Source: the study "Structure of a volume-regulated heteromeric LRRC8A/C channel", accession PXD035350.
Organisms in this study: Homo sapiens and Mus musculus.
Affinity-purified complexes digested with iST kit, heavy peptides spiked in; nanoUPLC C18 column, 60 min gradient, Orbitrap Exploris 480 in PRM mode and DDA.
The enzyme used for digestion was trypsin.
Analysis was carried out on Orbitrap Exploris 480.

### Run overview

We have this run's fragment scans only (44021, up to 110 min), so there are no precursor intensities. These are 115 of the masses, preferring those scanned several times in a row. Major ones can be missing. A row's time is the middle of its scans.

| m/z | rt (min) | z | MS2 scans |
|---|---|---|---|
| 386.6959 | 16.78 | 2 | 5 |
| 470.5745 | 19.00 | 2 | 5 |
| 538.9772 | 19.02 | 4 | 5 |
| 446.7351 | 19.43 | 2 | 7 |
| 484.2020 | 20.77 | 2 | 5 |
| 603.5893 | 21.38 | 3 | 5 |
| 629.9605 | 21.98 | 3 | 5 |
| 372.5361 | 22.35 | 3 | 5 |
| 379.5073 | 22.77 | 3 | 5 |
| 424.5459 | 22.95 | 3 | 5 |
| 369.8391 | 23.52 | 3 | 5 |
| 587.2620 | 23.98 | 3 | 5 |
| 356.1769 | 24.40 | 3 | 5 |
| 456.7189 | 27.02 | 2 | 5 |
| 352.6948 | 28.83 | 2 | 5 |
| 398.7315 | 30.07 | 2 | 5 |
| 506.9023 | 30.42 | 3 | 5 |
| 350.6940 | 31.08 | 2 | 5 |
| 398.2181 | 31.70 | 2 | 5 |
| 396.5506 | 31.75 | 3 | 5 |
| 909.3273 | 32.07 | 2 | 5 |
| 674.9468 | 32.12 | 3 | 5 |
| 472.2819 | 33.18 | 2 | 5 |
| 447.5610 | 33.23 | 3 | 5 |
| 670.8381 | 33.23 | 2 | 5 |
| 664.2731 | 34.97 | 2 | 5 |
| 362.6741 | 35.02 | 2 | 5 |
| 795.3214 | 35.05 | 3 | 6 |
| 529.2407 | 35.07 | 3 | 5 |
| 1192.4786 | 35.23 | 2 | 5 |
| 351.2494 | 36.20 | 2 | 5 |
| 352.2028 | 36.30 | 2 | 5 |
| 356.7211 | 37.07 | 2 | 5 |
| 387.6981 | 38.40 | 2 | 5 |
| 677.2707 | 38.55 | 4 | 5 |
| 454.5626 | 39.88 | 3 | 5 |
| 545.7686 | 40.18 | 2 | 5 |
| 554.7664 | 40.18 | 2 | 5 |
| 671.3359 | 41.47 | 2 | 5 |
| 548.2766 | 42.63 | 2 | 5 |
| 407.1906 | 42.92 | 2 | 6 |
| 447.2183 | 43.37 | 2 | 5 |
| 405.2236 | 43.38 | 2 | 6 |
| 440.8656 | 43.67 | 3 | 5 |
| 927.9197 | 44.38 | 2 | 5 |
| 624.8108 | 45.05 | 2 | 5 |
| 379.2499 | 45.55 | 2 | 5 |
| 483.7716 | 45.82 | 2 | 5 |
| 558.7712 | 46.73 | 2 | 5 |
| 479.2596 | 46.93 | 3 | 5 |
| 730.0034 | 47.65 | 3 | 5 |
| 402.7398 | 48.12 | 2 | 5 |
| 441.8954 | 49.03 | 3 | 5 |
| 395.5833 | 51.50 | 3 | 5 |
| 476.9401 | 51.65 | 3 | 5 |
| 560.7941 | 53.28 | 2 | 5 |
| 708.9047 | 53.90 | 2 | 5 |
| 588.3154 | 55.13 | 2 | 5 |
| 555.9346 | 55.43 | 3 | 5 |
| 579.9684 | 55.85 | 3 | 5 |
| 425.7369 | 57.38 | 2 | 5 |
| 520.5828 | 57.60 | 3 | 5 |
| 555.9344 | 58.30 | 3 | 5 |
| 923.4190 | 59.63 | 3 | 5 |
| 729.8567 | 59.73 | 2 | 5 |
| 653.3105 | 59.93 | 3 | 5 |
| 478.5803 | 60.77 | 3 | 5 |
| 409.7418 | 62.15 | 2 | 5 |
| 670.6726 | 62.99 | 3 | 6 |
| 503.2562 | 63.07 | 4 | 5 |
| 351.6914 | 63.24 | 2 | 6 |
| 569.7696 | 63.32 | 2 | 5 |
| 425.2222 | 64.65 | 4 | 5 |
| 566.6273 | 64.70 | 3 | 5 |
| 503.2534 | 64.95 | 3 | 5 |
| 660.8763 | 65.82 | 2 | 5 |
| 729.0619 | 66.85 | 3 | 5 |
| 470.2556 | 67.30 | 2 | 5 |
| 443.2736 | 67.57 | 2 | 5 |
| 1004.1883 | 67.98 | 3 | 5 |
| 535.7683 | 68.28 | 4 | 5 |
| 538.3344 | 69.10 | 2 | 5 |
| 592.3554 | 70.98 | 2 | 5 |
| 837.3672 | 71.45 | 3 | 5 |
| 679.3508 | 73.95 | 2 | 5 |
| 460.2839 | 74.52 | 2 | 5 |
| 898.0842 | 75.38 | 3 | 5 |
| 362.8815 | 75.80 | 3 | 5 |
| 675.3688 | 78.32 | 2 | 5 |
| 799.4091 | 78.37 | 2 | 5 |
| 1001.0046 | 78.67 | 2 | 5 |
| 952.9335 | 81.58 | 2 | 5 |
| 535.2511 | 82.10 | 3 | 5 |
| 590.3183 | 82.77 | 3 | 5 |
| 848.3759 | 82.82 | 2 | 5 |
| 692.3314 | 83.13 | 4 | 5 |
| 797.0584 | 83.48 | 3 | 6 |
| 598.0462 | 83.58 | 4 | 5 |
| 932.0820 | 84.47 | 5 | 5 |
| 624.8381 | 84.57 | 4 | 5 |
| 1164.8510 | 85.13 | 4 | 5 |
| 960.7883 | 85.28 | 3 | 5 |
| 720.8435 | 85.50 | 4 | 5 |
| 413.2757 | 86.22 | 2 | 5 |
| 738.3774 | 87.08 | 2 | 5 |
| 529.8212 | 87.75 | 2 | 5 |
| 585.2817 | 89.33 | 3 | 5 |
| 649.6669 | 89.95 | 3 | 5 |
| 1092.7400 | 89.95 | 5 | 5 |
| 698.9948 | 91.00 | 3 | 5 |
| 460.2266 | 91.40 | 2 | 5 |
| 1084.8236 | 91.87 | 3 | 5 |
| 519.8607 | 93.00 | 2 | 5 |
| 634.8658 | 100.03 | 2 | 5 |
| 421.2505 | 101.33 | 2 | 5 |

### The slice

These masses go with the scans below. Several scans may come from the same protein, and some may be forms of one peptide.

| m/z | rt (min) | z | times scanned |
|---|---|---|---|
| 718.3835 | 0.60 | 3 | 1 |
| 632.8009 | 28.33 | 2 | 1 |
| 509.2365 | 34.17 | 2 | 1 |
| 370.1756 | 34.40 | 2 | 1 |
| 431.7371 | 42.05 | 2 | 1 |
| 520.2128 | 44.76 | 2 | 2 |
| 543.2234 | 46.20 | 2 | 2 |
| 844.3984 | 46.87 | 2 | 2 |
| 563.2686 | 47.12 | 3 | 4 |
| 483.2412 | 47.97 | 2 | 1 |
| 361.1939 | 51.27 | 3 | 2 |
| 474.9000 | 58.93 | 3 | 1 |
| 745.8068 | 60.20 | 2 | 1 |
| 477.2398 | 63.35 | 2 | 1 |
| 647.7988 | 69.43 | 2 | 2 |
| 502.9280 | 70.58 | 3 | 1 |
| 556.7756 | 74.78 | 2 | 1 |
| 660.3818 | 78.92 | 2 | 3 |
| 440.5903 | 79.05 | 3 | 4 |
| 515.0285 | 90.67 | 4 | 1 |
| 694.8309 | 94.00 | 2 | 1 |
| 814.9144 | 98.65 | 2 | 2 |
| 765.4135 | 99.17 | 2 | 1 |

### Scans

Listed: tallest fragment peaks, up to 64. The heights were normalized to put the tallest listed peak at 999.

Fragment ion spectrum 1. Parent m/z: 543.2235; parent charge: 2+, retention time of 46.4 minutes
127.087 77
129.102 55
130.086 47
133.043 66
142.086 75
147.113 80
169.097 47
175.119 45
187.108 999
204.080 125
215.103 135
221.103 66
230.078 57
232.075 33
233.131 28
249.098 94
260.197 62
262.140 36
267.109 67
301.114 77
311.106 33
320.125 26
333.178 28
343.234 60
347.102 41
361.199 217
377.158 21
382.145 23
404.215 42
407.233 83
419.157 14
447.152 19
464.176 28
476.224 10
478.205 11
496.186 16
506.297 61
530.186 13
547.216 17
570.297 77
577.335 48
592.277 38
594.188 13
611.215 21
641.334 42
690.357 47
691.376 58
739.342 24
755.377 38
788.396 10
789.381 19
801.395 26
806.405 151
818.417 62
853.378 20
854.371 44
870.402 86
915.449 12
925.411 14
Top candidate: C(+57.02)ADFGMAADK 99%
Protein: Propionyl-CoA carboxylase beta chain, mitochondrial (PCCB, P05166)
What each peak is: 129.102 is y(1)-H2O | 130.086 is y(1)-NH3 | 133.043 is a(1) | 147.113 is y(1) | 204.080 is a(2) | 232.075 is b(2) | 262.140 is y(2) | 333.178 is y(3) | 347.102 is b(3) | 404.215 is y(4) | 592.277 is y(6) | 739.342 is y(7) | 854.371 is y(8) | 925.411 is y(9)

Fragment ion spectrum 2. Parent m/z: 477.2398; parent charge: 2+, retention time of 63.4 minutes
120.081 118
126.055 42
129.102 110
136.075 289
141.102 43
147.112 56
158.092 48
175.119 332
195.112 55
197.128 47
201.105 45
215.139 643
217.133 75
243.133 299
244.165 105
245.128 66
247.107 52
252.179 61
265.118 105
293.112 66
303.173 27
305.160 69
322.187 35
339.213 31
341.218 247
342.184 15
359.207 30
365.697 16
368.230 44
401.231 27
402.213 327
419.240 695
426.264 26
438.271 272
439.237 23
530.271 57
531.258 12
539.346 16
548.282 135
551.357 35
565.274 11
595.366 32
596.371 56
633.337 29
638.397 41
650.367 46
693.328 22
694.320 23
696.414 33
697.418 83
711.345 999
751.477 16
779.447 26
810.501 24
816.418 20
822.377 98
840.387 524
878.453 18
Top candidate: IEYEPFR 99%
Protein: Probable ATP-dependent RNA helicase DDX46 (DDX46, Q7L014)
What each peak is: 120.081 is imm F | 136.075 is imm Y | 158.092 is y(1)-NH3 | 175.119 is y(1) | 215.139 is a(2) | 217.133 is PF-CO internal | 243.133 is b(2) | 245.128 is PF internal | 265.118 is EY-CO internal | 293.112 is EY internal | 305.160 is y(2)-NH3 | 322.187 is y(2) | 401.231 is y(3)-H2O | 402.213 is y(3)-NH3 | 419.240 is y(3) | 530.271 is y(4)-H2O | 531.258 is y(4)-NH3 | 548.282 is y(4) | 693.328 is y(5)-H2O | 694.320 is y(5)-NH3 | 711.345 is y(5) | 822.377 is y(6)-H2O | 840.387 is y(6)

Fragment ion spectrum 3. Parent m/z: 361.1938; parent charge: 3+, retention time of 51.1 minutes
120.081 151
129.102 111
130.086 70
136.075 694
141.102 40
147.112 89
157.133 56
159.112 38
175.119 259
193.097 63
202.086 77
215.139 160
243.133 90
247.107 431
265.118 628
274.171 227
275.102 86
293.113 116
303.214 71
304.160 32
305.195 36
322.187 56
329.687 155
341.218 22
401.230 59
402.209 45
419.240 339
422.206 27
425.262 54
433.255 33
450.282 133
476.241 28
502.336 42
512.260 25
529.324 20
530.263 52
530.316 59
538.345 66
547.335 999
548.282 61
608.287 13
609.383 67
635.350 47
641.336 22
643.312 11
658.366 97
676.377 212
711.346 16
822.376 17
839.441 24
Compared with scan 2, the neutral mass is about 128.09 Da heavier. Recurring here: that scan's b(2). Moved by the same mass: scan 2's y(1) to 303.214 (y(2) here), y(2) to 450.282 (y(3) here), y(3) to 547.335 (y(4) here), y(4) to 676.377 (y(5) here), y(5) to 839.441 (y(6) here).
Top candidate: IEYEPFRK 99%
Protein: Probable ATP-dependent RNA helicase DDX46 (DDX46, Q7L014)
What each peak is: 120.081 is imm F | 129.102 is y(1)-H2O | 130.086 is y(1)-NH3 | 136.075 is imm Y | 147.112 is y(1) | 215.139 is a(2) | 243.133 is b(2) | 265.118 is EY-CO internal | 274.171 is y(4)(2+) | 275.102 is EY-H2O internal | 293.113 is EY internal | 303.214 is y(2) | 329.687 is y(5)-H2O(2+) | 401.230 is PFR internal | 433.255 is y(3)-NH3 | 450.282 is y(3) | 529.324 is y(4)-H2O | 547.335 is y(4) | 658.366 is y(5)-H2O | 676.377 is y(5) | 839.441 is y(6)

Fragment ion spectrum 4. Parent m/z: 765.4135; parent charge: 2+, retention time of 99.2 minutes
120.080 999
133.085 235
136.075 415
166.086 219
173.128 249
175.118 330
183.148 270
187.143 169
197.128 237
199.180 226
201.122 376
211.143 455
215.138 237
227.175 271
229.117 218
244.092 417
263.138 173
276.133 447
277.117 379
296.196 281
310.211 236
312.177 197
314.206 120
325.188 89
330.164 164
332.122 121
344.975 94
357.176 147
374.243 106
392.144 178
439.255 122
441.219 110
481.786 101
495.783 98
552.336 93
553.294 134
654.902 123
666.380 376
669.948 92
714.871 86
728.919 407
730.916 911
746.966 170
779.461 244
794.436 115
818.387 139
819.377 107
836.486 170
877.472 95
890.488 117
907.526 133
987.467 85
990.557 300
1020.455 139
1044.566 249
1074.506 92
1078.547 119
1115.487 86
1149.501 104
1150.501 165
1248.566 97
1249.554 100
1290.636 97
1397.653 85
Top candidate: IPVIENLGATLDQF 99%
Protein: U2 small nuclear ribonucleoprotein A' (SNRPA1, P09661)
What each peak is: 120.080 is imm F | 166.086 is y(1) | 183.148 is a(2) | 211.143 is b(2) | 276.133 is y(2)-H2O | 277.117 is y(2)-NH3 | 310.211 is b(3) | 330.164 is TLD internal | 357.176 is IEN internal | 392.144 is y(3)-NH3 | 439.255 is PVIE internal | 552.336 is b(5) | 553.294 is PVIEN internal | 666.380 is b(6) | 779.461 is b(7) | 836.486 is b(8) | 890.488 is b(9)-NH3 | 907.526 is b(9) | 990.557 is b(10)-H2O

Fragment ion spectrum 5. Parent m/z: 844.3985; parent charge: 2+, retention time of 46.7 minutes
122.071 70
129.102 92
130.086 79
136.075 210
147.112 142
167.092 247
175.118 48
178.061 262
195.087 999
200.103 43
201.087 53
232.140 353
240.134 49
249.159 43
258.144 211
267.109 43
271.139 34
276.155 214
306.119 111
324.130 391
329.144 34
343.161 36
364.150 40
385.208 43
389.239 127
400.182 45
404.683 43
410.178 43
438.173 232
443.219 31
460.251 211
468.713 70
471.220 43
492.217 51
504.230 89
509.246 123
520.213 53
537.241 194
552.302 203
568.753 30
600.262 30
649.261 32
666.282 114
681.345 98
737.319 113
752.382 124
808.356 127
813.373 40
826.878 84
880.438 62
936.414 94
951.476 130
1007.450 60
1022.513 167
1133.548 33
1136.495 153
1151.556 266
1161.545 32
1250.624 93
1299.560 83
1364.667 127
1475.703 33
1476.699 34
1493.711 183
Top candidate: GHENVEAAQAEYIEK 99%
Protein: Propionyl-CoA carboxylase beta chain, mitochondrial (PCCB, P05166)
What each peak is: 129.102 is y(1)-H2O | 130.086 is y(1)-NH3 | 136.075 is imm Y | 147.112 is y(1) | 167.092 is a(2) | 195.087 is b(2) | 200.103 is AQ internal | 201.087 is EA internal | 258.144 is y(2)-H2O | 267.109 is HE internal | 271.139 is AAQ internal | 276.155 is y(2) | 306.119 is b(3)-H2O | 324.130 is b(3) | 329.144 is QAE internal | 343.161 is ENV internal | 364.150 is AEY internal | 389.239 is y(3) | 400.182 is EAAQ internal | 404.683 is b(8)(2+) | 410.178 is a(4) | 438.173 is b(4) | 468.713 is b(9)(2+) | 504.230 is b(10)(2+) | 509.246 is a(5) | 520.213 is b(5)-NH3 | 537.241 is b(5) | 552.302 is y(4) | 568.753 is b(11)(2+) | 649.261 is b(6)-NH3 | 666.282 is b(6) | 681.345 is y(5) | 737.319 is b(7) | 752.382 is y(6) | 808.356 is b(8) | 880.438 is y(7) | 936.414 is b(9) | 951.476 is y(8) | 1007.450 is b(10) | 1022.513 is y(9) | 1133.548 is y(10)-H2O | 1136.495 is b(11) | 1151.556 is y(10) | 1250.624 is y(11) | 1299.560 is b(12) | 1364.667 is y(12) | 1475.703 is y(13)-H2O | 1476.699 is y(13)-H2O M+1 | 1493.711 is y(13)

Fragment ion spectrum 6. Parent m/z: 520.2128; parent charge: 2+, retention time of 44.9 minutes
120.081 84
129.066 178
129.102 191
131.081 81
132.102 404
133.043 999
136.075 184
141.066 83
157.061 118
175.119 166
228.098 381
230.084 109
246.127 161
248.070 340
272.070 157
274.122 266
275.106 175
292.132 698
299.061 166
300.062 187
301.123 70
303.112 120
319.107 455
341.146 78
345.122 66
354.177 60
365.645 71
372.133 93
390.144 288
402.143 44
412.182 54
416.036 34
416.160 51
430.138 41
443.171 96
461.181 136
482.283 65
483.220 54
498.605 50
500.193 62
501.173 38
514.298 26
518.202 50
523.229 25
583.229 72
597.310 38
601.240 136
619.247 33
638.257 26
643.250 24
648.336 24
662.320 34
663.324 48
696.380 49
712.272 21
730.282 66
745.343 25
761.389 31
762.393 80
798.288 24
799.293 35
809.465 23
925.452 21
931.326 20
Top candidate: SC(+57.02)AAAGTEC(+57.02)L 99%
Protein: Trypsin (P00761, Sus scrofa), a common contaminant
What each peak is: 132.102 is y(1) | 133.043 is imm C(cam) | 248.070 is b(2) | 274.122 is y(2)-H2O | 292.132 is y(2) | 303.112 is C(+57.02)AA internal | 319.107 is b(3) | 372.133 is b(4)-H2O | 390.144 is b(4) | 443.171 is b(5)-H2O | 461.181 is b(5) | 500.193 is b(6)-H2O | 518.202 is b(6) | 601.240 is b(7)-H2O | 619.247 is b(7) | 730.282 is b(8)-H2O

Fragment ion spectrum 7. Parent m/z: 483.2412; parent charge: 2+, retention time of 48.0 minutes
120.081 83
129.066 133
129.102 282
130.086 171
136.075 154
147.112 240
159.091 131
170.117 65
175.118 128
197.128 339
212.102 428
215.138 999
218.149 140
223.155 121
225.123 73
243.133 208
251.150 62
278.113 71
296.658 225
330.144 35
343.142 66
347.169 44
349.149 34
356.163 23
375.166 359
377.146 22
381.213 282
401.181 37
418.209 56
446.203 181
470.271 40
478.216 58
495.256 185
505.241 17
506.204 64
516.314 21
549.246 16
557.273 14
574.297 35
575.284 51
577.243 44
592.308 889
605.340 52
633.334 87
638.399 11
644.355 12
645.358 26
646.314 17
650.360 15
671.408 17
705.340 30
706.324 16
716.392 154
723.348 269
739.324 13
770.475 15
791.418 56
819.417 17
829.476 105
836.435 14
Top candidate: EIMPNYAK 99%
Protein: Propionyl-CoA carboxylase beta chain, mitochondrial (PCCB, P05166)
What each peak is: 129.102 is y(1)-H2O | 130.086 is y(1)-NH3 | 136.075 is imm Y | 147.112 is y(1) | 212.102 is PN internal | 215.138 is a(2) | 218.149 is y(2) | 225.123 is b(2)-H2O | 243.133 is b(2) | 278.113 is NY internal | 296.658 is y(5)(2+) | 343.142 is MPN internal | 349.149 is NYA internal | 356.163 is b(3)-H2O | 375.166 is PNY internal | 381.213 is y(3) | 446.203 is PNYA internal | 495.256 is y(4) | 506.204 is MPNY internal | 575.284 is y(5)-NH3 | 592.308 is y(5) | 706.324 is y(6)-NH3 | 723.348 is y(6) | 836.435 is y(7)

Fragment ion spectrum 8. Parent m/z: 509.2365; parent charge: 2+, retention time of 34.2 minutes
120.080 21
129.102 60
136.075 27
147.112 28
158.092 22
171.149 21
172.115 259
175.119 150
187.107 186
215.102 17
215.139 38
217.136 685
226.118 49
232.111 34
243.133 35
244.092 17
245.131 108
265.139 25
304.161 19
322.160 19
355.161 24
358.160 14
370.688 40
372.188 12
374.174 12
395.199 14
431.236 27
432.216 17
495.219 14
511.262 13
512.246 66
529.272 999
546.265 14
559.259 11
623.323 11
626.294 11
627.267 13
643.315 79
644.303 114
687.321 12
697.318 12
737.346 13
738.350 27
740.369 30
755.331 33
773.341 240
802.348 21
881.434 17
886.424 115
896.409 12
Top candidate: MLEDPQER 99%
Protein: Probable ATP-dependent RNA helicase DDX23 (DDX23, Q9BUQ8)
What each peak is: 158.092 is y(1)-NH3 | 175.119 is y(1) | 215.139 is LE-CO internal | 217.136 is a(2) | 226.118 is PQ internal | 243.133 is LE internal | 245.131 is b(2) | 265.139 is y(4)(2+) | 304.161 is y(2) | 355.161 is PQE internal | 358.160 is LED internal | 374.174 is b(3) | 432.216 is y(3) | 511.262 is y(4)-H2O | 512.246 is y(4)-NH3 | 529.272 is y(4) | 626.294 is y(5)-H2O | 627.267 is y(5)-NH3 | 644.303 is y(5) | 755.331 is y(6)-H2O | 773.341 is y(6) | 886.424 is y(7)

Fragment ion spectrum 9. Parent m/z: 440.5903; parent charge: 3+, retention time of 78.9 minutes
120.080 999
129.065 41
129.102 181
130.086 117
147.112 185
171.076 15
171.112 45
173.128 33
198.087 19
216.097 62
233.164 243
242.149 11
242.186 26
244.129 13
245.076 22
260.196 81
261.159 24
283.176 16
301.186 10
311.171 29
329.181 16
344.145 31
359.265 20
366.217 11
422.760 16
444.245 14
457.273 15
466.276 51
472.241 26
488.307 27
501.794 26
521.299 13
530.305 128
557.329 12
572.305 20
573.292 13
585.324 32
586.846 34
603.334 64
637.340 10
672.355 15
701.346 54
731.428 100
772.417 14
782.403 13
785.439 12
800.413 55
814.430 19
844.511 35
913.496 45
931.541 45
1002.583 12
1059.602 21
Top candidate: FLGASLKDEVLK 99%
Protein: Small ribosomal subunit protein uS5 (RPS2, P15880)
What each peak is: 120.080 is imm F | 129.065 is GA internal | 129.102 is y(1)-H2O | 130.086 is y(1)-NH3 | 147.112 is y(1) | 171.112 is LG internal | 198.087 is GAS-H2O internal | 216.097 is GAS internal | 233.164 is a(2) | 242.149 is LGA internal | 242.186 is y(2)-H2O | 244.129 is KD internal | 245.076 is DE internal | 260.196 is y(2) | 261.159 is b(2) | 329.181 is LGAS internal | 344.145 is DEV internal | 359.265 is y(3) | 366.217 is y(6)(2+) | 422.760 is y(7)(2+) | 444.245 is SLKD internal | 457.273 is y(8)-H2O(2+) | 466.276 is y(8)(2+) | 472.241 is KDEV internal | 488.307 is y(4) | 501.794 is y(9)(2+) | 521.299 is y(10)-H2O(2+) | 530.305 is y(10)(2+) | 585.324 is y(5)-H2O | 586.846 is y(11)(2+) | 603.334 is y(5) | 731.428 is y(6) | 844.511 is y(7) | 931.541 is y(8) | 1002.583 is y(9) | 1059.602 is y(10)

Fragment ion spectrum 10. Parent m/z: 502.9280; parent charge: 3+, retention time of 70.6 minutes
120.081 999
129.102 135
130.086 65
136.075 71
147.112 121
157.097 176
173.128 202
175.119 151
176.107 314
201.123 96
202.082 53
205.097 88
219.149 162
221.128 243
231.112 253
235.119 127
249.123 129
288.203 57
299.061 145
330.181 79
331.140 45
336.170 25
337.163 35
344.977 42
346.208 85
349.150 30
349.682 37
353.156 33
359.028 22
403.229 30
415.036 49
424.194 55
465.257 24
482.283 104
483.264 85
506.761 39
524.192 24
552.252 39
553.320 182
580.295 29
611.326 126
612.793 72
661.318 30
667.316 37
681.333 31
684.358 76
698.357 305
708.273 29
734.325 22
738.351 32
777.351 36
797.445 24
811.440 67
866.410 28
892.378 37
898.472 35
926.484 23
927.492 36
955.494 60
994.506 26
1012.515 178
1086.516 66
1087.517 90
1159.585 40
Top candidate: FTVFGGSLSGAHAQK 99%
Protein: Propionyl-CoA carboxylase beta chain, mitochondrial (PCCB, P05166)
What each peak is: 120.081 is imm F | 129.102 is y(1)-H2O | 130.086 is y(1)-NH3 | 147.112 is y(1) | 173.128 is TV-CO internal | 201.123 is TV internal | 202.082 is GGS internal | 205.097 is FG internal | 221.128 is a(2) | 231.112 is b(2)-H2O | 249.123 is b(2) | 330.181 is b(3)-H2O | 337.163 is HAQ internal | 346.208 is y(3) | 349.150 is FGGS internal | 349.682 is y(7)(2+) | 353.156 is SGAH internal | 465.257 is y(4)-H2O | 483.264 is y(4) | 506.761 is y(11)(2+) | 580.295 is y(12)(2+) | 611.326 is y(6) | 681.333 is y(7)-NH3 | 698.357 is y(7) | 811.440 is y(8) | 898.472 is y(9) | 955.494 is y(10) | 994.506 is y(11)-H2O | 1012.515 is y(11) | 1159.585 is y(12)

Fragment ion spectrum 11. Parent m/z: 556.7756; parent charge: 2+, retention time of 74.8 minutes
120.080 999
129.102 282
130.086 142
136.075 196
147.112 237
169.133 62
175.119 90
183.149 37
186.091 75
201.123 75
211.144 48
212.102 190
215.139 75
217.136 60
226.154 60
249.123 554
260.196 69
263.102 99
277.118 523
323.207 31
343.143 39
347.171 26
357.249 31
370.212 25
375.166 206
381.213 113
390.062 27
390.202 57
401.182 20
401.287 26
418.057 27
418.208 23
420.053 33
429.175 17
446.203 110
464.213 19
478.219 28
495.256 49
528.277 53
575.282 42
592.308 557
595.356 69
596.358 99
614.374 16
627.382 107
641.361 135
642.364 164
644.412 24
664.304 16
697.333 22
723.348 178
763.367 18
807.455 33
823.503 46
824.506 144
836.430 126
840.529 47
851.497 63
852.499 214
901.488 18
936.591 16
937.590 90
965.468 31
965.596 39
Relative to scan 7, this peptide measures about 147.07 Da heavier. Shared peaks include scan 7's y(1), y(3), y(4), y(5), y(6) and y(7). Moved by the same mass: scan 7's b(2) to 390.202 (b(3) here).
Top candidate: FEIMPNYAK 99%
Protein: Propionyl-CoA carboxylase beta chain, mitochondrial (PCCB, P05166)
What each peak is: 120.080 is imm F | 129.102 is y(1)-H2O | 130.086 is y(1)-NH3 | 136.075 is imm Y | 147.112 is y(1) | 201.123 is y(2)-NH3 | 212.102 is PN internal | 249.123 is a(2) | 277.118 is b(2) | 343.143 is MPN internal | 375.166 is PNY internal | 381.213 is y(3) | 390.202 is b(3) | 446.203 is PNYA internal | 495.256 is y(4) | 575.282 is y(5)-NH3 | 592.308 is y(5) | 723.348 is y(6) | 836.430 is y(7) | 965.468 is y(8)

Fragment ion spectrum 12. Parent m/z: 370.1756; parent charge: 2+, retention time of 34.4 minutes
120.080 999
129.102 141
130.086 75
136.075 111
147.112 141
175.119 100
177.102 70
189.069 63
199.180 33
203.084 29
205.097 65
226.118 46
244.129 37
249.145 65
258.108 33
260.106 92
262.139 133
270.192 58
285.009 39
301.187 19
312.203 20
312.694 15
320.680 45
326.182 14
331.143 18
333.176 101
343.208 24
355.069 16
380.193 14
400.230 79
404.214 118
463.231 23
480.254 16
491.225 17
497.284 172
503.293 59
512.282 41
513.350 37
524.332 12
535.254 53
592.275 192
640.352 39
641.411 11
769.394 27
Relative to scan 1, the neutral mass is about 346.10 Da lighter. Shared peaks include that scan's y(1), y(2), y(3), y(4) and y(6).
Top candidate: FGMAADK 99%
Protein: Propionyl-CoA carboxylase beta chain, mitochondrial (PCCB, P05166)
What each peak is: 120.080 is imm F | 129.102 is y(1)-H2O | 130.086 is y(1)-NH3 | 147.112 is y(1) | 177.102 is a(2) | 189.069 is GM internal | 203.084 is MA internal | 205.097 is b(2) | 244.129 is y(2)-H2O | 258.108 is AAD internal | 260.106 is GMA internal | 262.139 is y(2) | 331.143 is GMAA internal | 333.176 is y(3) | 404.214 is y(4) | 535.254 is y(5) | 592.275 is y(6)

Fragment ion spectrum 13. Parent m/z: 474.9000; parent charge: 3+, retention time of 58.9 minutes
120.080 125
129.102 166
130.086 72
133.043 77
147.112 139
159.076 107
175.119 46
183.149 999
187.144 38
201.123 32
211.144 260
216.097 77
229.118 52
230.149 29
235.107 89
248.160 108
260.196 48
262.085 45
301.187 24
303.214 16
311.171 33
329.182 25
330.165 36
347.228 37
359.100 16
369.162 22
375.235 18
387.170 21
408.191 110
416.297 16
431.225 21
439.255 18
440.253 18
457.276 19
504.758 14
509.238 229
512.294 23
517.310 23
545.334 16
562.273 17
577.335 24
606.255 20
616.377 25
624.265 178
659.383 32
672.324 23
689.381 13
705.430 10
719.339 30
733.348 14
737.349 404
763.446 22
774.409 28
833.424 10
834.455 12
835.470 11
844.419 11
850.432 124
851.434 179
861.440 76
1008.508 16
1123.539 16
Top candidate: DAIDFSDNEIRK 98%
Protein: U2 small nuclear ribonucleoprotein A' (SNRPA1, P09661)
What each peak is: 120.080 is imm F | 129.102 is y(1)-H2O | 130.086 is y(1)-NH3 | 147.112 is y(1) | 159.076 is a(2) | 303.214 is y(2) | 416.297 is y(3) | 431.225 is y(7)(2+) | 504.758 is y(8)(2+) | 545.334 is y(4) | 562.273 is y(9)(2+) | 659.383 is y(5) | 774.409 is y(6) | 844.419 is y(7)-NH3 | 861.440 is y(7) | 1008.508 is y(8) | 1123.539 is y(9)

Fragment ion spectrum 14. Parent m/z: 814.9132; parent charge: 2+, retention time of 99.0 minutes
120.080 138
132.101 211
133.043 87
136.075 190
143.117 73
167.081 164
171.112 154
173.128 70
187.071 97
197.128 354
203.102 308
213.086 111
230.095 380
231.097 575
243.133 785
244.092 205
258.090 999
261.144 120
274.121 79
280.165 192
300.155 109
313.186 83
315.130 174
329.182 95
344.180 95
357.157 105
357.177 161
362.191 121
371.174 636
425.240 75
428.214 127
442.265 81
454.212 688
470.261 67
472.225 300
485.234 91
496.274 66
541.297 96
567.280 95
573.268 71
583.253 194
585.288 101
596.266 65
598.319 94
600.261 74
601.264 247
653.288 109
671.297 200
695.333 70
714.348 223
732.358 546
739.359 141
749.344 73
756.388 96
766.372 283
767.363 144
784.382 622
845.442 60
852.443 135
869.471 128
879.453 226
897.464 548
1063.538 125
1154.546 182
Top candidate: IGEGLDQALPC(+57.02)LTEL 99%
Protein: U2 small nuclear ribonucleoprotein A' (SNRPA1, P09661)
What each peak is: 132.101 is y(1) | 133.043 is imm C(cam) | 143.117 is a(2) | 171.112 is b(2) | 243.133 is y(2)-H2O | 244.092 is GEG internal | 261.144 is y(2) | 300.155 is b(3) | 313.186 is QAL internal | 315.130 is DQA internal | 329.182 is a(4) | 344.180 is y(3)-H2O | 357.177 is b(4) | 362.191 is y(3) | 371.174 is LPC(+57.02) internal | 428.214 is LDQA internal | 442.265 is a(5) | 470.261 is b(5) | 472.225 is PC(+57.02)LT internal | 567.280 is b(6)-H2O | 585.288 is b(6) | 601.264 is PC(+57.02)LTE internal | 695.333 is b(7)-H2O | 714.348 is y(6)-H2O | 732.358 is y(6) | 756.388 is a(8) | 766.372 is b(8)-H2O | 784.382 is b(8) | 845.442 is y(7) | 869.471 is a(9) | 879.453 is b(9)-H2O | 897.464 is b(9) | 1154.546 is b(11)

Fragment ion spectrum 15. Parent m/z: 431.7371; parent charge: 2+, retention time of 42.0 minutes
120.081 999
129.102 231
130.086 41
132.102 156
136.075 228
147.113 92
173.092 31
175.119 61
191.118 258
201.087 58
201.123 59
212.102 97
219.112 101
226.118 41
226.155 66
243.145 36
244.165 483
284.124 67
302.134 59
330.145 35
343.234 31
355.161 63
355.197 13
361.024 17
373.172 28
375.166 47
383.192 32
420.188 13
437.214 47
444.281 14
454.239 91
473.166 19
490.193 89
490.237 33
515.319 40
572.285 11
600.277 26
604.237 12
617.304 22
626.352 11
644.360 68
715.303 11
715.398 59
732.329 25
Top candidate: FAEATVPK 99%
Protein: Propionyl-CoA carboxylase beta chain, mitochondrial (PCCB, P05166)
What each peak is: 120.081 is imm F | 129.102 is y(1)-H2O | 130.086 is y(1)-NH3 | 147.113 is y(1) | 173.092 is AT internal | 191.118 is a(2) | 201.087 is AE internal | 201.123 is TV internal | 219.112 is b(2) | 226.155 is y(2)-H2O | 244.165 is y(2) | 284.124 is EAT-H2O internal | 302.134 is EAT internal | 330.145 is b(3)-H2O | 343.234 is y(3) | 373.172 is AEAT internal | 444.281 is y(4) | 515.319 is y(5) | 626.352 is y(6)-H2O | 644.360 is y(6) | 715.398 is y(7)

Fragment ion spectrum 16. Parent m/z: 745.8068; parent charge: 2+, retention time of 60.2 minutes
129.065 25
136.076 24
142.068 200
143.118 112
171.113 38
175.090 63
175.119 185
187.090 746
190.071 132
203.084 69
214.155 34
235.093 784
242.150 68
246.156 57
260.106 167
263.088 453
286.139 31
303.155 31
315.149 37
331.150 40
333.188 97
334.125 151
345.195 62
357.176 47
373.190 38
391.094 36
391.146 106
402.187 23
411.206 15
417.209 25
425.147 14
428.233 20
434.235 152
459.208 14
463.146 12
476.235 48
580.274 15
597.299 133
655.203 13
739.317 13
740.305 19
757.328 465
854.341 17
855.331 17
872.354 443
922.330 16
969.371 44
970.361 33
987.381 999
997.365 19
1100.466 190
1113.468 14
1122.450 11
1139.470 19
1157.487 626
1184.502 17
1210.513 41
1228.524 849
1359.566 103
Top candidate: MMAGIDDC(+57.02)YTSAR 99%
Protein: Small ribosomal subunit protein uS5 (RPS2, P15880)
What each peak is: 129.065 is AG internal | 136.076 is imm Y | 143.118 is GI-CO internal | 171.113 is GI internal | 175.090 is MA-CO internal | 175.119 is y(1) | 203.084 is MA internal | 235.093 is a(2) | 242.150 is AGI internal | 246.156 is y(2) | 260.106 is MAG internal | 263.088 is b(2) | 286.139 is GID internal | 333.188 is y(3) | 334.125 is b(3) | 357.176 is AGID internal | 373.190 is MAGI internal | 391.094 is DDC(+57.02) internal | 391.146 is b(4) | 417.209 is y(4)-NH3 | 425.147 is C(+57.02)YT internal | 434.235 is y(4) | 580.274 is y(5)-NH3 | 597.299 is y(5) | 739.317 is y(6)-H2O | 740.305 is y(6)-NH3 | 757.328 is y(6) | 854.341 is y(7)-H2O | 855.331 is y(7)-NH3 | 872.354 is y(7) | 969.371 is y(8)-H2O | 970.361 is y(8)-NH3 | 987.381 is y(8) | 1100.466 is y(9) | 1139.470 is y(10)-H2O | 1157.487 is y(10) | 1210.513 is y(11)-H2O | 1228.524 is y(11) | 1359.566 is y(12)

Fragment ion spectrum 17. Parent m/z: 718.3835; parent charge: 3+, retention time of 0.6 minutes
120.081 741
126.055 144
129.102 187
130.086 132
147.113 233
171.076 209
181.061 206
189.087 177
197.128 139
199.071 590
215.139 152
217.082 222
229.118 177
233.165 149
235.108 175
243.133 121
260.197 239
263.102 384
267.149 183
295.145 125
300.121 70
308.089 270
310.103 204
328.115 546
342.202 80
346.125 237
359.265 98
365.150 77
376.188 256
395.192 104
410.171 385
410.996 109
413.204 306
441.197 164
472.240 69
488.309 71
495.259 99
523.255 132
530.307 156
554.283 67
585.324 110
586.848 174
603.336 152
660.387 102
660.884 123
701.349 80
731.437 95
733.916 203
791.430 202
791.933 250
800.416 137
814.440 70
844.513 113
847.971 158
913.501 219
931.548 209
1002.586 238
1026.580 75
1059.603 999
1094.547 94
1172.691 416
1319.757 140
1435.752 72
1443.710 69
Relative to scan 9, this peptide measures about 833.38 Da heavier. Recurring here: that scan's y(5), y(6), y(7), y(8), y(9), y(10), y(10)(2+) and y(11)(2+). Moved by the same mass: scan 9's b(2) to 1094.547 (b(9) here).
Top candidate: ESEIIDFFLGASLKDEVLK 99%
Protein: Small ribosomal subunit protein uS5 (RPS2, P15880)
What each peak is: 120.081 is imm F | 129.102 is y(1)-H2O | 130.086 is y(1)-NH3 | 147.113 is y(1) | 189.087 is a(2) | 199.071 is b(2)-H2O | 215.139 is EI-CO internal | 217.082 is b(2) | 229.118 is ID internal | 235.108 is DF-CO internal | 243.133 is EI internal | 260.197 is y(2) | 263.102 is DF internal | 267.149 is FF-CO internal | 295.145 is FF internal | 328.115 is b(3)-H2O | 342.202 is IID internal | 346.125 is b(3) | 359.265 is y(3) | 376.188 is IDF internal | 410.171 is DFF internal | 441.197 is b(4)-H2O | 472.240 is KDEV internal | 488.309 is y(4) | 523.255 is IDFF internal | 530.307 is y(10)(2+) | 554.283 is b(5)-H2O | 585.324 is y(5)-H2O | 586.848 is y(11)(2+) | 603.336 is y(5) | 660.387 is y(12)(2+) | 660.884 is y(12)(2+) M+1 | 731.437 is y(6) | 733.916 is y(13)(2+) | 791.430 is y(14)(2+) | 791.933 is y(14)(2+) M+1 | 844.513 is y(7) | 847.971 is y(15)(2+) | 931.548 is y(8) | 1002.586 is y(9) | 1059.603 is y(10) | 1094.547 is b(9) | 1172.691 is y(11) | 1319.757 is y(12)

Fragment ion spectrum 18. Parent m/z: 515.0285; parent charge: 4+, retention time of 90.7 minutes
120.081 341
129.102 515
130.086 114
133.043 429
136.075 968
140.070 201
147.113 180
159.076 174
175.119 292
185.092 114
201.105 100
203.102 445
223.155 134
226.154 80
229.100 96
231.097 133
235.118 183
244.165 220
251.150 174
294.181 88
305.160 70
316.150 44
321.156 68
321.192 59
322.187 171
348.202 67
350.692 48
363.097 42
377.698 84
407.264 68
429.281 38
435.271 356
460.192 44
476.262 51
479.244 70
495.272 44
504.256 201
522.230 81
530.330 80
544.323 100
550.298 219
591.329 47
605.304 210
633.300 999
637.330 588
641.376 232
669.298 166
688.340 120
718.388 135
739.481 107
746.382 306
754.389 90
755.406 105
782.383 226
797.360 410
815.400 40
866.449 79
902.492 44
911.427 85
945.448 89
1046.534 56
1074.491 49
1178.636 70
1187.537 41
Top candidate: unassigned
Several fragments fit a peptide of similar m/z: ARFEELC(+57.02)SDLFR (3+, m/z 514.92): 175.119 is y(1) | 322.187 is y(2) | 435.271 is y(3) | 504.256 is b(4) | 550.298 is y(4) | 633.300 is b(5) | 637.330 is y(5) | 746.382 is b(6) | 797.360 is y(6)

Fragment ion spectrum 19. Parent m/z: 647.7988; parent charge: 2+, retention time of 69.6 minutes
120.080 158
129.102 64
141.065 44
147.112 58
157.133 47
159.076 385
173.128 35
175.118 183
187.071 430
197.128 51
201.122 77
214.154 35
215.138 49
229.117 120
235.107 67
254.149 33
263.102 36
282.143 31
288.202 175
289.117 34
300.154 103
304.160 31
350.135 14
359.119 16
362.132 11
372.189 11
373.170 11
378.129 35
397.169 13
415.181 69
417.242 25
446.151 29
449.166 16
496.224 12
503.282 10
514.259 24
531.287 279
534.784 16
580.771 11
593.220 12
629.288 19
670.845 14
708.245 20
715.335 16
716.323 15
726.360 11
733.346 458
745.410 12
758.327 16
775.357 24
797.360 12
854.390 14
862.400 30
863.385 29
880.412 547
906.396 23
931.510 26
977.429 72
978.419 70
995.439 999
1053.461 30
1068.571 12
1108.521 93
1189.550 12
Compared with scan 13, the neutral mass is about 128.10 Da lighter. Shifted by that mass: scan 13's y(2) to 175.118 (y(1) here), y(3) to 288.202 (y(2) here), y(4) to 417.242 (y(3) here), y(5) to 531.287 (y(4) here), y(7) to 733.346 (y(6) here).
Top candidate: DAIDFSDNEIR 99%
Protein: U2 small nuclear ribonucleoprotein A' (SNRPA1, P09661)
What each peak is: 120.080 is imm F | 159.076 is a(2) | 175.118 is y(1) | 187.071 is b(2) | 201.122 is ID-CO internal | 229.117 is ID internal | 235.107 is FS internal | 263.102 is DF internal | 282.143 is b(3)-H2O | 288.202 is y(2) | 300.154 is b(3) | 350.135 is DFS internal | 359.119 is DNE internal | 397.169 is b(4)-H2O | 415.181 is b(4) | 417.242 is y(3) | 446.151 is SDNE internal | 514.259 is y(4)-NH3 | 531.287 is y(4) | 629.288 is y(5)-NH3 | 715.335 is y(6)-H2O | 716.323 is y(6)-NH3 | 733.346 is y(6) | 862.400 is y(7)-H2O | 863.385 is y(7)-NH3 | 880.412 is y(7) | 977.429 is y(8)-H2O | 978.419 is y(8)-NH3 | 995.439 is y(8) | 1108.521 is y(9)

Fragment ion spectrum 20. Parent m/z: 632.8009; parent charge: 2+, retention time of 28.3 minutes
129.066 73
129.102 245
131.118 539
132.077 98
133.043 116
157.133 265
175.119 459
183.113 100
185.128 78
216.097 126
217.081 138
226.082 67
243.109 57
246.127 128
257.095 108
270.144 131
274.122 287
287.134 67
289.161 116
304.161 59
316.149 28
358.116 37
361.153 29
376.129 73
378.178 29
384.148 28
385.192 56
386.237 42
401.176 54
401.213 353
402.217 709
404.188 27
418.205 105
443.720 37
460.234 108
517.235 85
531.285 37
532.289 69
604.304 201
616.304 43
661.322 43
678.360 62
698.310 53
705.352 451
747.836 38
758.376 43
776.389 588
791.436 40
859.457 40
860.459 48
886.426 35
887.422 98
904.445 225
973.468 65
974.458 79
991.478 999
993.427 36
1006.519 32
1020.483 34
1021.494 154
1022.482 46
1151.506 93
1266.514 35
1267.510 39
Top candidate: LC(+57.02)SQATSVNER 99%
Protein: Propionyl-CoA carboxylase beta chain, mitochondrial (PCCB, P05166)
What each peak is: 133.043 is imm C(cam) | 175.119 is y(1) | 216.097 is SQ internal | 246.127 is a(2) | 274.122 is b(2) | 287.134 is y(2)-NH3 | 304.161 is y(2) | 358.116 is C(+57.02)SQ-H2O internal | 361.153 is b(3) | 376.129 is C(+57.02)SQ internal | 401.176 is y(3)-NH3 | 418.205 is y(3) | 443.720 is y(8)-H2O(2+) | 604.304 is y(5) | 705.352 is y(6) | 758.376 is y(7)-H2O | 776.389 is y(7) | 887.422 is y(8)-NH3 | 904.445 is y(8) | 973.468 is y(9)-H2O | 974.458 is y(9)-NH3 | 991.478 is y(9) | 1151.506 is y(10)

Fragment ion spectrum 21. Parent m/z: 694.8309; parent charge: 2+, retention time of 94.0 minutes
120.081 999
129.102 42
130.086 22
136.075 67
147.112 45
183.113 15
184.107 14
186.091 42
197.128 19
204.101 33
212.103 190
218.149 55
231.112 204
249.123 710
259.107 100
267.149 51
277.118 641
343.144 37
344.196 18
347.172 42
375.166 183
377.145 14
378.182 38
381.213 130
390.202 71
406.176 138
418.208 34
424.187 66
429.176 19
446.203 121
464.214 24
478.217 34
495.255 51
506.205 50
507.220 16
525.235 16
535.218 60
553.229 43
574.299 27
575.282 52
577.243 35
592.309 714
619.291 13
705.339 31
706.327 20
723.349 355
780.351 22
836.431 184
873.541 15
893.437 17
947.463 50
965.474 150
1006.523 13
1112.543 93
Compared with scan 11, this peptide measures about 276.11 Da heavier. The peaks in common include scan 11's y(1), y(3), y(4), y(5), y(6), y(7) and y(8). Shifted by that mass: scan 11's b(2) to 553.229 (b(4) here).
Top candidate: EFFEIMPNYAK 99%
Protein: Propionyl-CoA carboxylase beta chain, mitochondrial (PCCB, P05166)
What each peak is: 120.081 is imm F | 129.102 is y(1)-H2O | 130.086 is y(1)-NH3 | 136.075 is imm Y | 147.112 is y(1) | 184.107 is PN-CO internal | 212.103 is PN internal | 218.149 is y(2) | 249.123 is a(2) | 259.107 is b(2)-H2O | 277.118 is b(2) | 343.144 is MPN internal | 375.166 is PNY internal | 381.213 is y(3) | 390.202 is FEI internal | 406.176 is b(3)-H2O | 424.187 is b(3) | 446.203 is PNYA internal | 495.255 is y(4) | 506.205 is MPNY internal | 525.235 is a(4) | 535.218 is b(4)-H2O | 553.229 is b(4) | 575.282 is y(5)-NH3 | 592.309 is y(5) | 706.327 is y(6)-NH3 | 723.349 is y(6) | 836.431 is y(7) | 947.463 is y(8)-H2O | 965.474 is y(8) | 1112.543 is y(9)

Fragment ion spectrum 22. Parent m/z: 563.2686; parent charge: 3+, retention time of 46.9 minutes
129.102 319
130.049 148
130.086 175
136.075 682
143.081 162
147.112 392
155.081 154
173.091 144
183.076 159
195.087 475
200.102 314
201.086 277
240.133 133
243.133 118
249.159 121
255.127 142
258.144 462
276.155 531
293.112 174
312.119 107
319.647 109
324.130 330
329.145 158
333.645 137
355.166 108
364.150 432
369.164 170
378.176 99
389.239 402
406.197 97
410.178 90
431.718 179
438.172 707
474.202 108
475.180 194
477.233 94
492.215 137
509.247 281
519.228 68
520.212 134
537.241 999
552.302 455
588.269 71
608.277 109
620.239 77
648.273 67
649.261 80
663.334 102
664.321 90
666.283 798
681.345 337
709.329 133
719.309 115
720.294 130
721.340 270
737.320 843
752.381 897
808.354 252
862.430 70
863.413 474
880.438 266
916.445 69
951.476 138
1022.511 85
Same neutral mass as scan 5, at another charge and at about the same time. Shared peaks include scan 5's y(2), y(3), y(4), y(5), y(6), y(7), y(8) and y(9).
Top candidate: GHENVEAAQAEYIEK 99%
Protein: Propionyl-CoA carboxylase beta chain, mitochondrial (PCCB, P05166)
What each peak is: 129.102 is y(1)-H2O | 130.086 is y(1)-NH3 | 136.075 is imm Y | 143.081 is AA internal | 147.112 is y(1) | 173.091 is EA-CO internal | 183.076 is EA-H2O internal | 195.087 is b(2) | 200.102 is AQ internal | 201.086 is EA internal | 243.133 is IE internal | 258.144 is y(2)-H2O | 276.155 is y(2) | 293.112 is EY internal | 324.130 is b(3) | 329.145 is QAE internal | 333.645 is b(6)(2+) | 364.150 is AEY internal | 369.164 is b(7)(2+) | 389.239 is y(3) | 406.197 is EYI internal | 410.178 is a(4) | 431.718 is y(7)-H2O(2+) | 438.172 is b(4) | 477.233 is AEYI internal | 509.247 is a(5) | 519.228 is b(5)-H2O | 520.212 is b(5)-NH3 | 537.241 is b(5) | 552.302 is y(4) | 648.273 is b(6)-H2O | 649.261 is b(6)-NH3 | 663.334 is y(5)-H2O | 664.321 is y(5)-NH3 | 666.283 is b(6) | 681.345 is y(5) | 709.329 is a(7) | 719.309 is b(7)-H2O | 720.294 is b(7)-NH3 | 737.320 is b(7) | 752.381 is y(6) | 808.354 is b(8) | 862.430 is y(7)-H2O | 863.413 is y(7)-NH3 | 880.438 is y(7) | 951.476 is y(8) | 1022.511 is y(9)

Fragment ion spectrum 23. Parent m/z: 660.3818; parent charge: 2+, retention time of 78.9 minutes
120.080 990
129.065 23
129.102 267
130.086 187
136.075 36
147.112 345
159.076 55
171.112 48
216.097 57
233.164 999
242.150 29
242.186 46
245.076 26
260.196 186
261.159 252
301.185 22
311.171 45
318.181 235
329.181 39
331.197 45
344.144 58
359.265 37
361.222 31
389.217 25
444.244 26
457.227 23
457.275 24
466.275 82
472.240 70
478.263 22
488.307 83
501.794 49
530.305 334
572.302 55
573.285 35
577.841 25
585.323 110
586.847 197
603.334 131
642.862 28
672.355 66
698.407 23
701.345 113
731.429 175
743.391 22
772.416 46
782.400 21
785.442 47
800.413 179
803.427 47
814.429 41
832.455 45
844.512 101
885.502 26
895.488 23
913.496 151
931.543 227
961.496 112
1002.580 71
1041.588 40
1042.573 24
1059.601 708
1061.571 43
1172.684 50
Same neutral mass as scan 9, in a different charge state and at about the same time. Shared peaks include scan 9's y(7), y(8), y(8)(2+), y(9), y(9)(2+), y(10), y(10)(2+) and y(11)(2+).
Top candidate: FLGASLKDEVLK 99%
Protein: Small ribosomal subunit protein uS5 (RPS2, P15880)
What each peak is: 120.080 is imm F | 129.065 is GA internal | 129.102 is y(1)-H2O | 130.086 is y(1)-NH3 | 147.112 is y(1) | 159.076 is AS internal | 171.112 is LG internal | 216.097 is GAS internal | 233.164 is a(2) | 242.150 is LGA internal | 242.186 is y(2)-H2O | 245.076 is DE internal | 260.196 is y(2) | 261.159 is b(2) | 318.181 is b(3) | 329.181 is LGAS internal | 344.144 is DEV internal | 359.265 is y(3) | 361.222 is a(4) | 389.217 is b(4) | 444.244 is SLKD internal | 457.227 is DEVL internal | 457.275 is y(8)-H2O(2+) | 466.275 is y(8)(2+) | 472.240 is KDEV internal | 488.307 is y(4) | 501.794 is y(9)(2+) | 530.305 is y(10)(2+) | 577.841 is y(11)-H2O(2+) | 585.323 is y(5)-H2O | 586.847 is y(11)(2+) | 603.334 is y(5) | 731.429 is y(6) | 832.455 is b(8) | 844.512 is y(7) | 931.543 is y(8) | 961.496 is b(9) | 1002.580 is y(9) | 1041.588 is y(10)-H2O | 1059.601 is y(10) | 1172.684 is y(11)

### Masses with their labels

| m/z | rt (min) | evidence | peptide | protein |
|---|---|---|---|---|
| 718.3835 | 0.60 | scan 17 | ESEIIDFFLGASLKDEVLK | RPS2 |
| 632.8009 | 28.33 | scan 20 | LC(+57.02)SQATSVNER | PCCB |
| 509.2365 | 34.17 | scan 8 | MLEDPQER | DDX23 |
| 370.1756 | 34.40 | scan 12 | FGMAADK | PCCB |
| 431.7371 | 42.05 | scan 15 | FAEATVPK | PCCB |
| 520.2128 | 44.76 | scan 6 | SC(+57.02)AAAGTEC(+57.02)L | Trypsin (P00761) of Sus scrofa, a contaminant |
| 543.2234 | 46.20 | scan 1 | C(+57.02)ADFGMAADK | PCCB |
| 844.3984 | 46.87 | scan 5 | GHENVEAAQAEYIEK | PCCB |
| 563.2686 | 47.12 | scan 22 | GHENVEAAQAEYIEK | PCCB |
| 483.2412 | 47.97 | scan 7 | EIMPNYAK | PCCB |
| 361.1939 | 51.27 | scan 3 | IEYEPFRK | DDX46 |
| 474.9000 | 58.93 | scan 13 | DAIDFSDNEIRK | SNRPA1 |
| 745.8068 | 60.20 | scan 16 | MMAGIDDC(+57.02)YTSAR | RPS2 |
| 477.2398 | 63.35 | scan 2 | IEYEPFR | DDX46 |
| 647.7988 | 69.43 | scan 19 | DAIDFSDNEIR | SNRPA1 |
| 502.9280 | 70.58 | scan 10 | FTVFGGSLSGAHAQK | PCCB |
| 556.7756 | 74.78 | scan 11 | FEIMPNYAK | PCCB |
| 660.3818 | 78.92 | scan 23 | FLGASLKDEVLK | RPS2 |
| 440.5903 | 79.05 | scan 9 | FLGASLKDEVLK | RPS2 |
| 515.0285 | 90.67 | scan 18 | not assigned | - |
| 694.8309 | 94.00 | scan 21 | EFFEIMPNYAK | PCCB |
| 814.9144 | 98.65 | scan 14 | IGEGLDQALPC(+57.02)LTEL | SNRPA1 |
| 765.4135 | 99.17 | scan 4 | IPVIENLGATLDQF | SNRPA1 |

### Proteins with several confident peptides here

- Scans 1, 5, 7, 10, 11, 12, 15, 20, 21 and 22: 9 peptides of Propionyl-CoA carboxylase beta chain, mitochondrial (PCCB, P05166). These scans cover residues 28-38, 90-99, 126-140, 328-338, 419-426 and 475-489 of its 539 residues.
- Scans 2 and 3: 2 peptides of Probable ATP-dependent RNA helicase DDX46 (DDX46, Q7L014). These scans cover residues 326-333 of its 1031 residues.
- Scans 4, 13, 14 and 19: 4 peptides of U2 small nuclear ribonucleoprotein A' (SNRPA1, P09661). These scans cover residues 31-56 and 79-93 of its 255 residues.
- Scans 9, 16, 17 and 23: 3 peptides of Small ribosomal subunit protein uS5 (RPS2, P15880). These scans cover residues 90-108 and 215-227 of its 293 residues.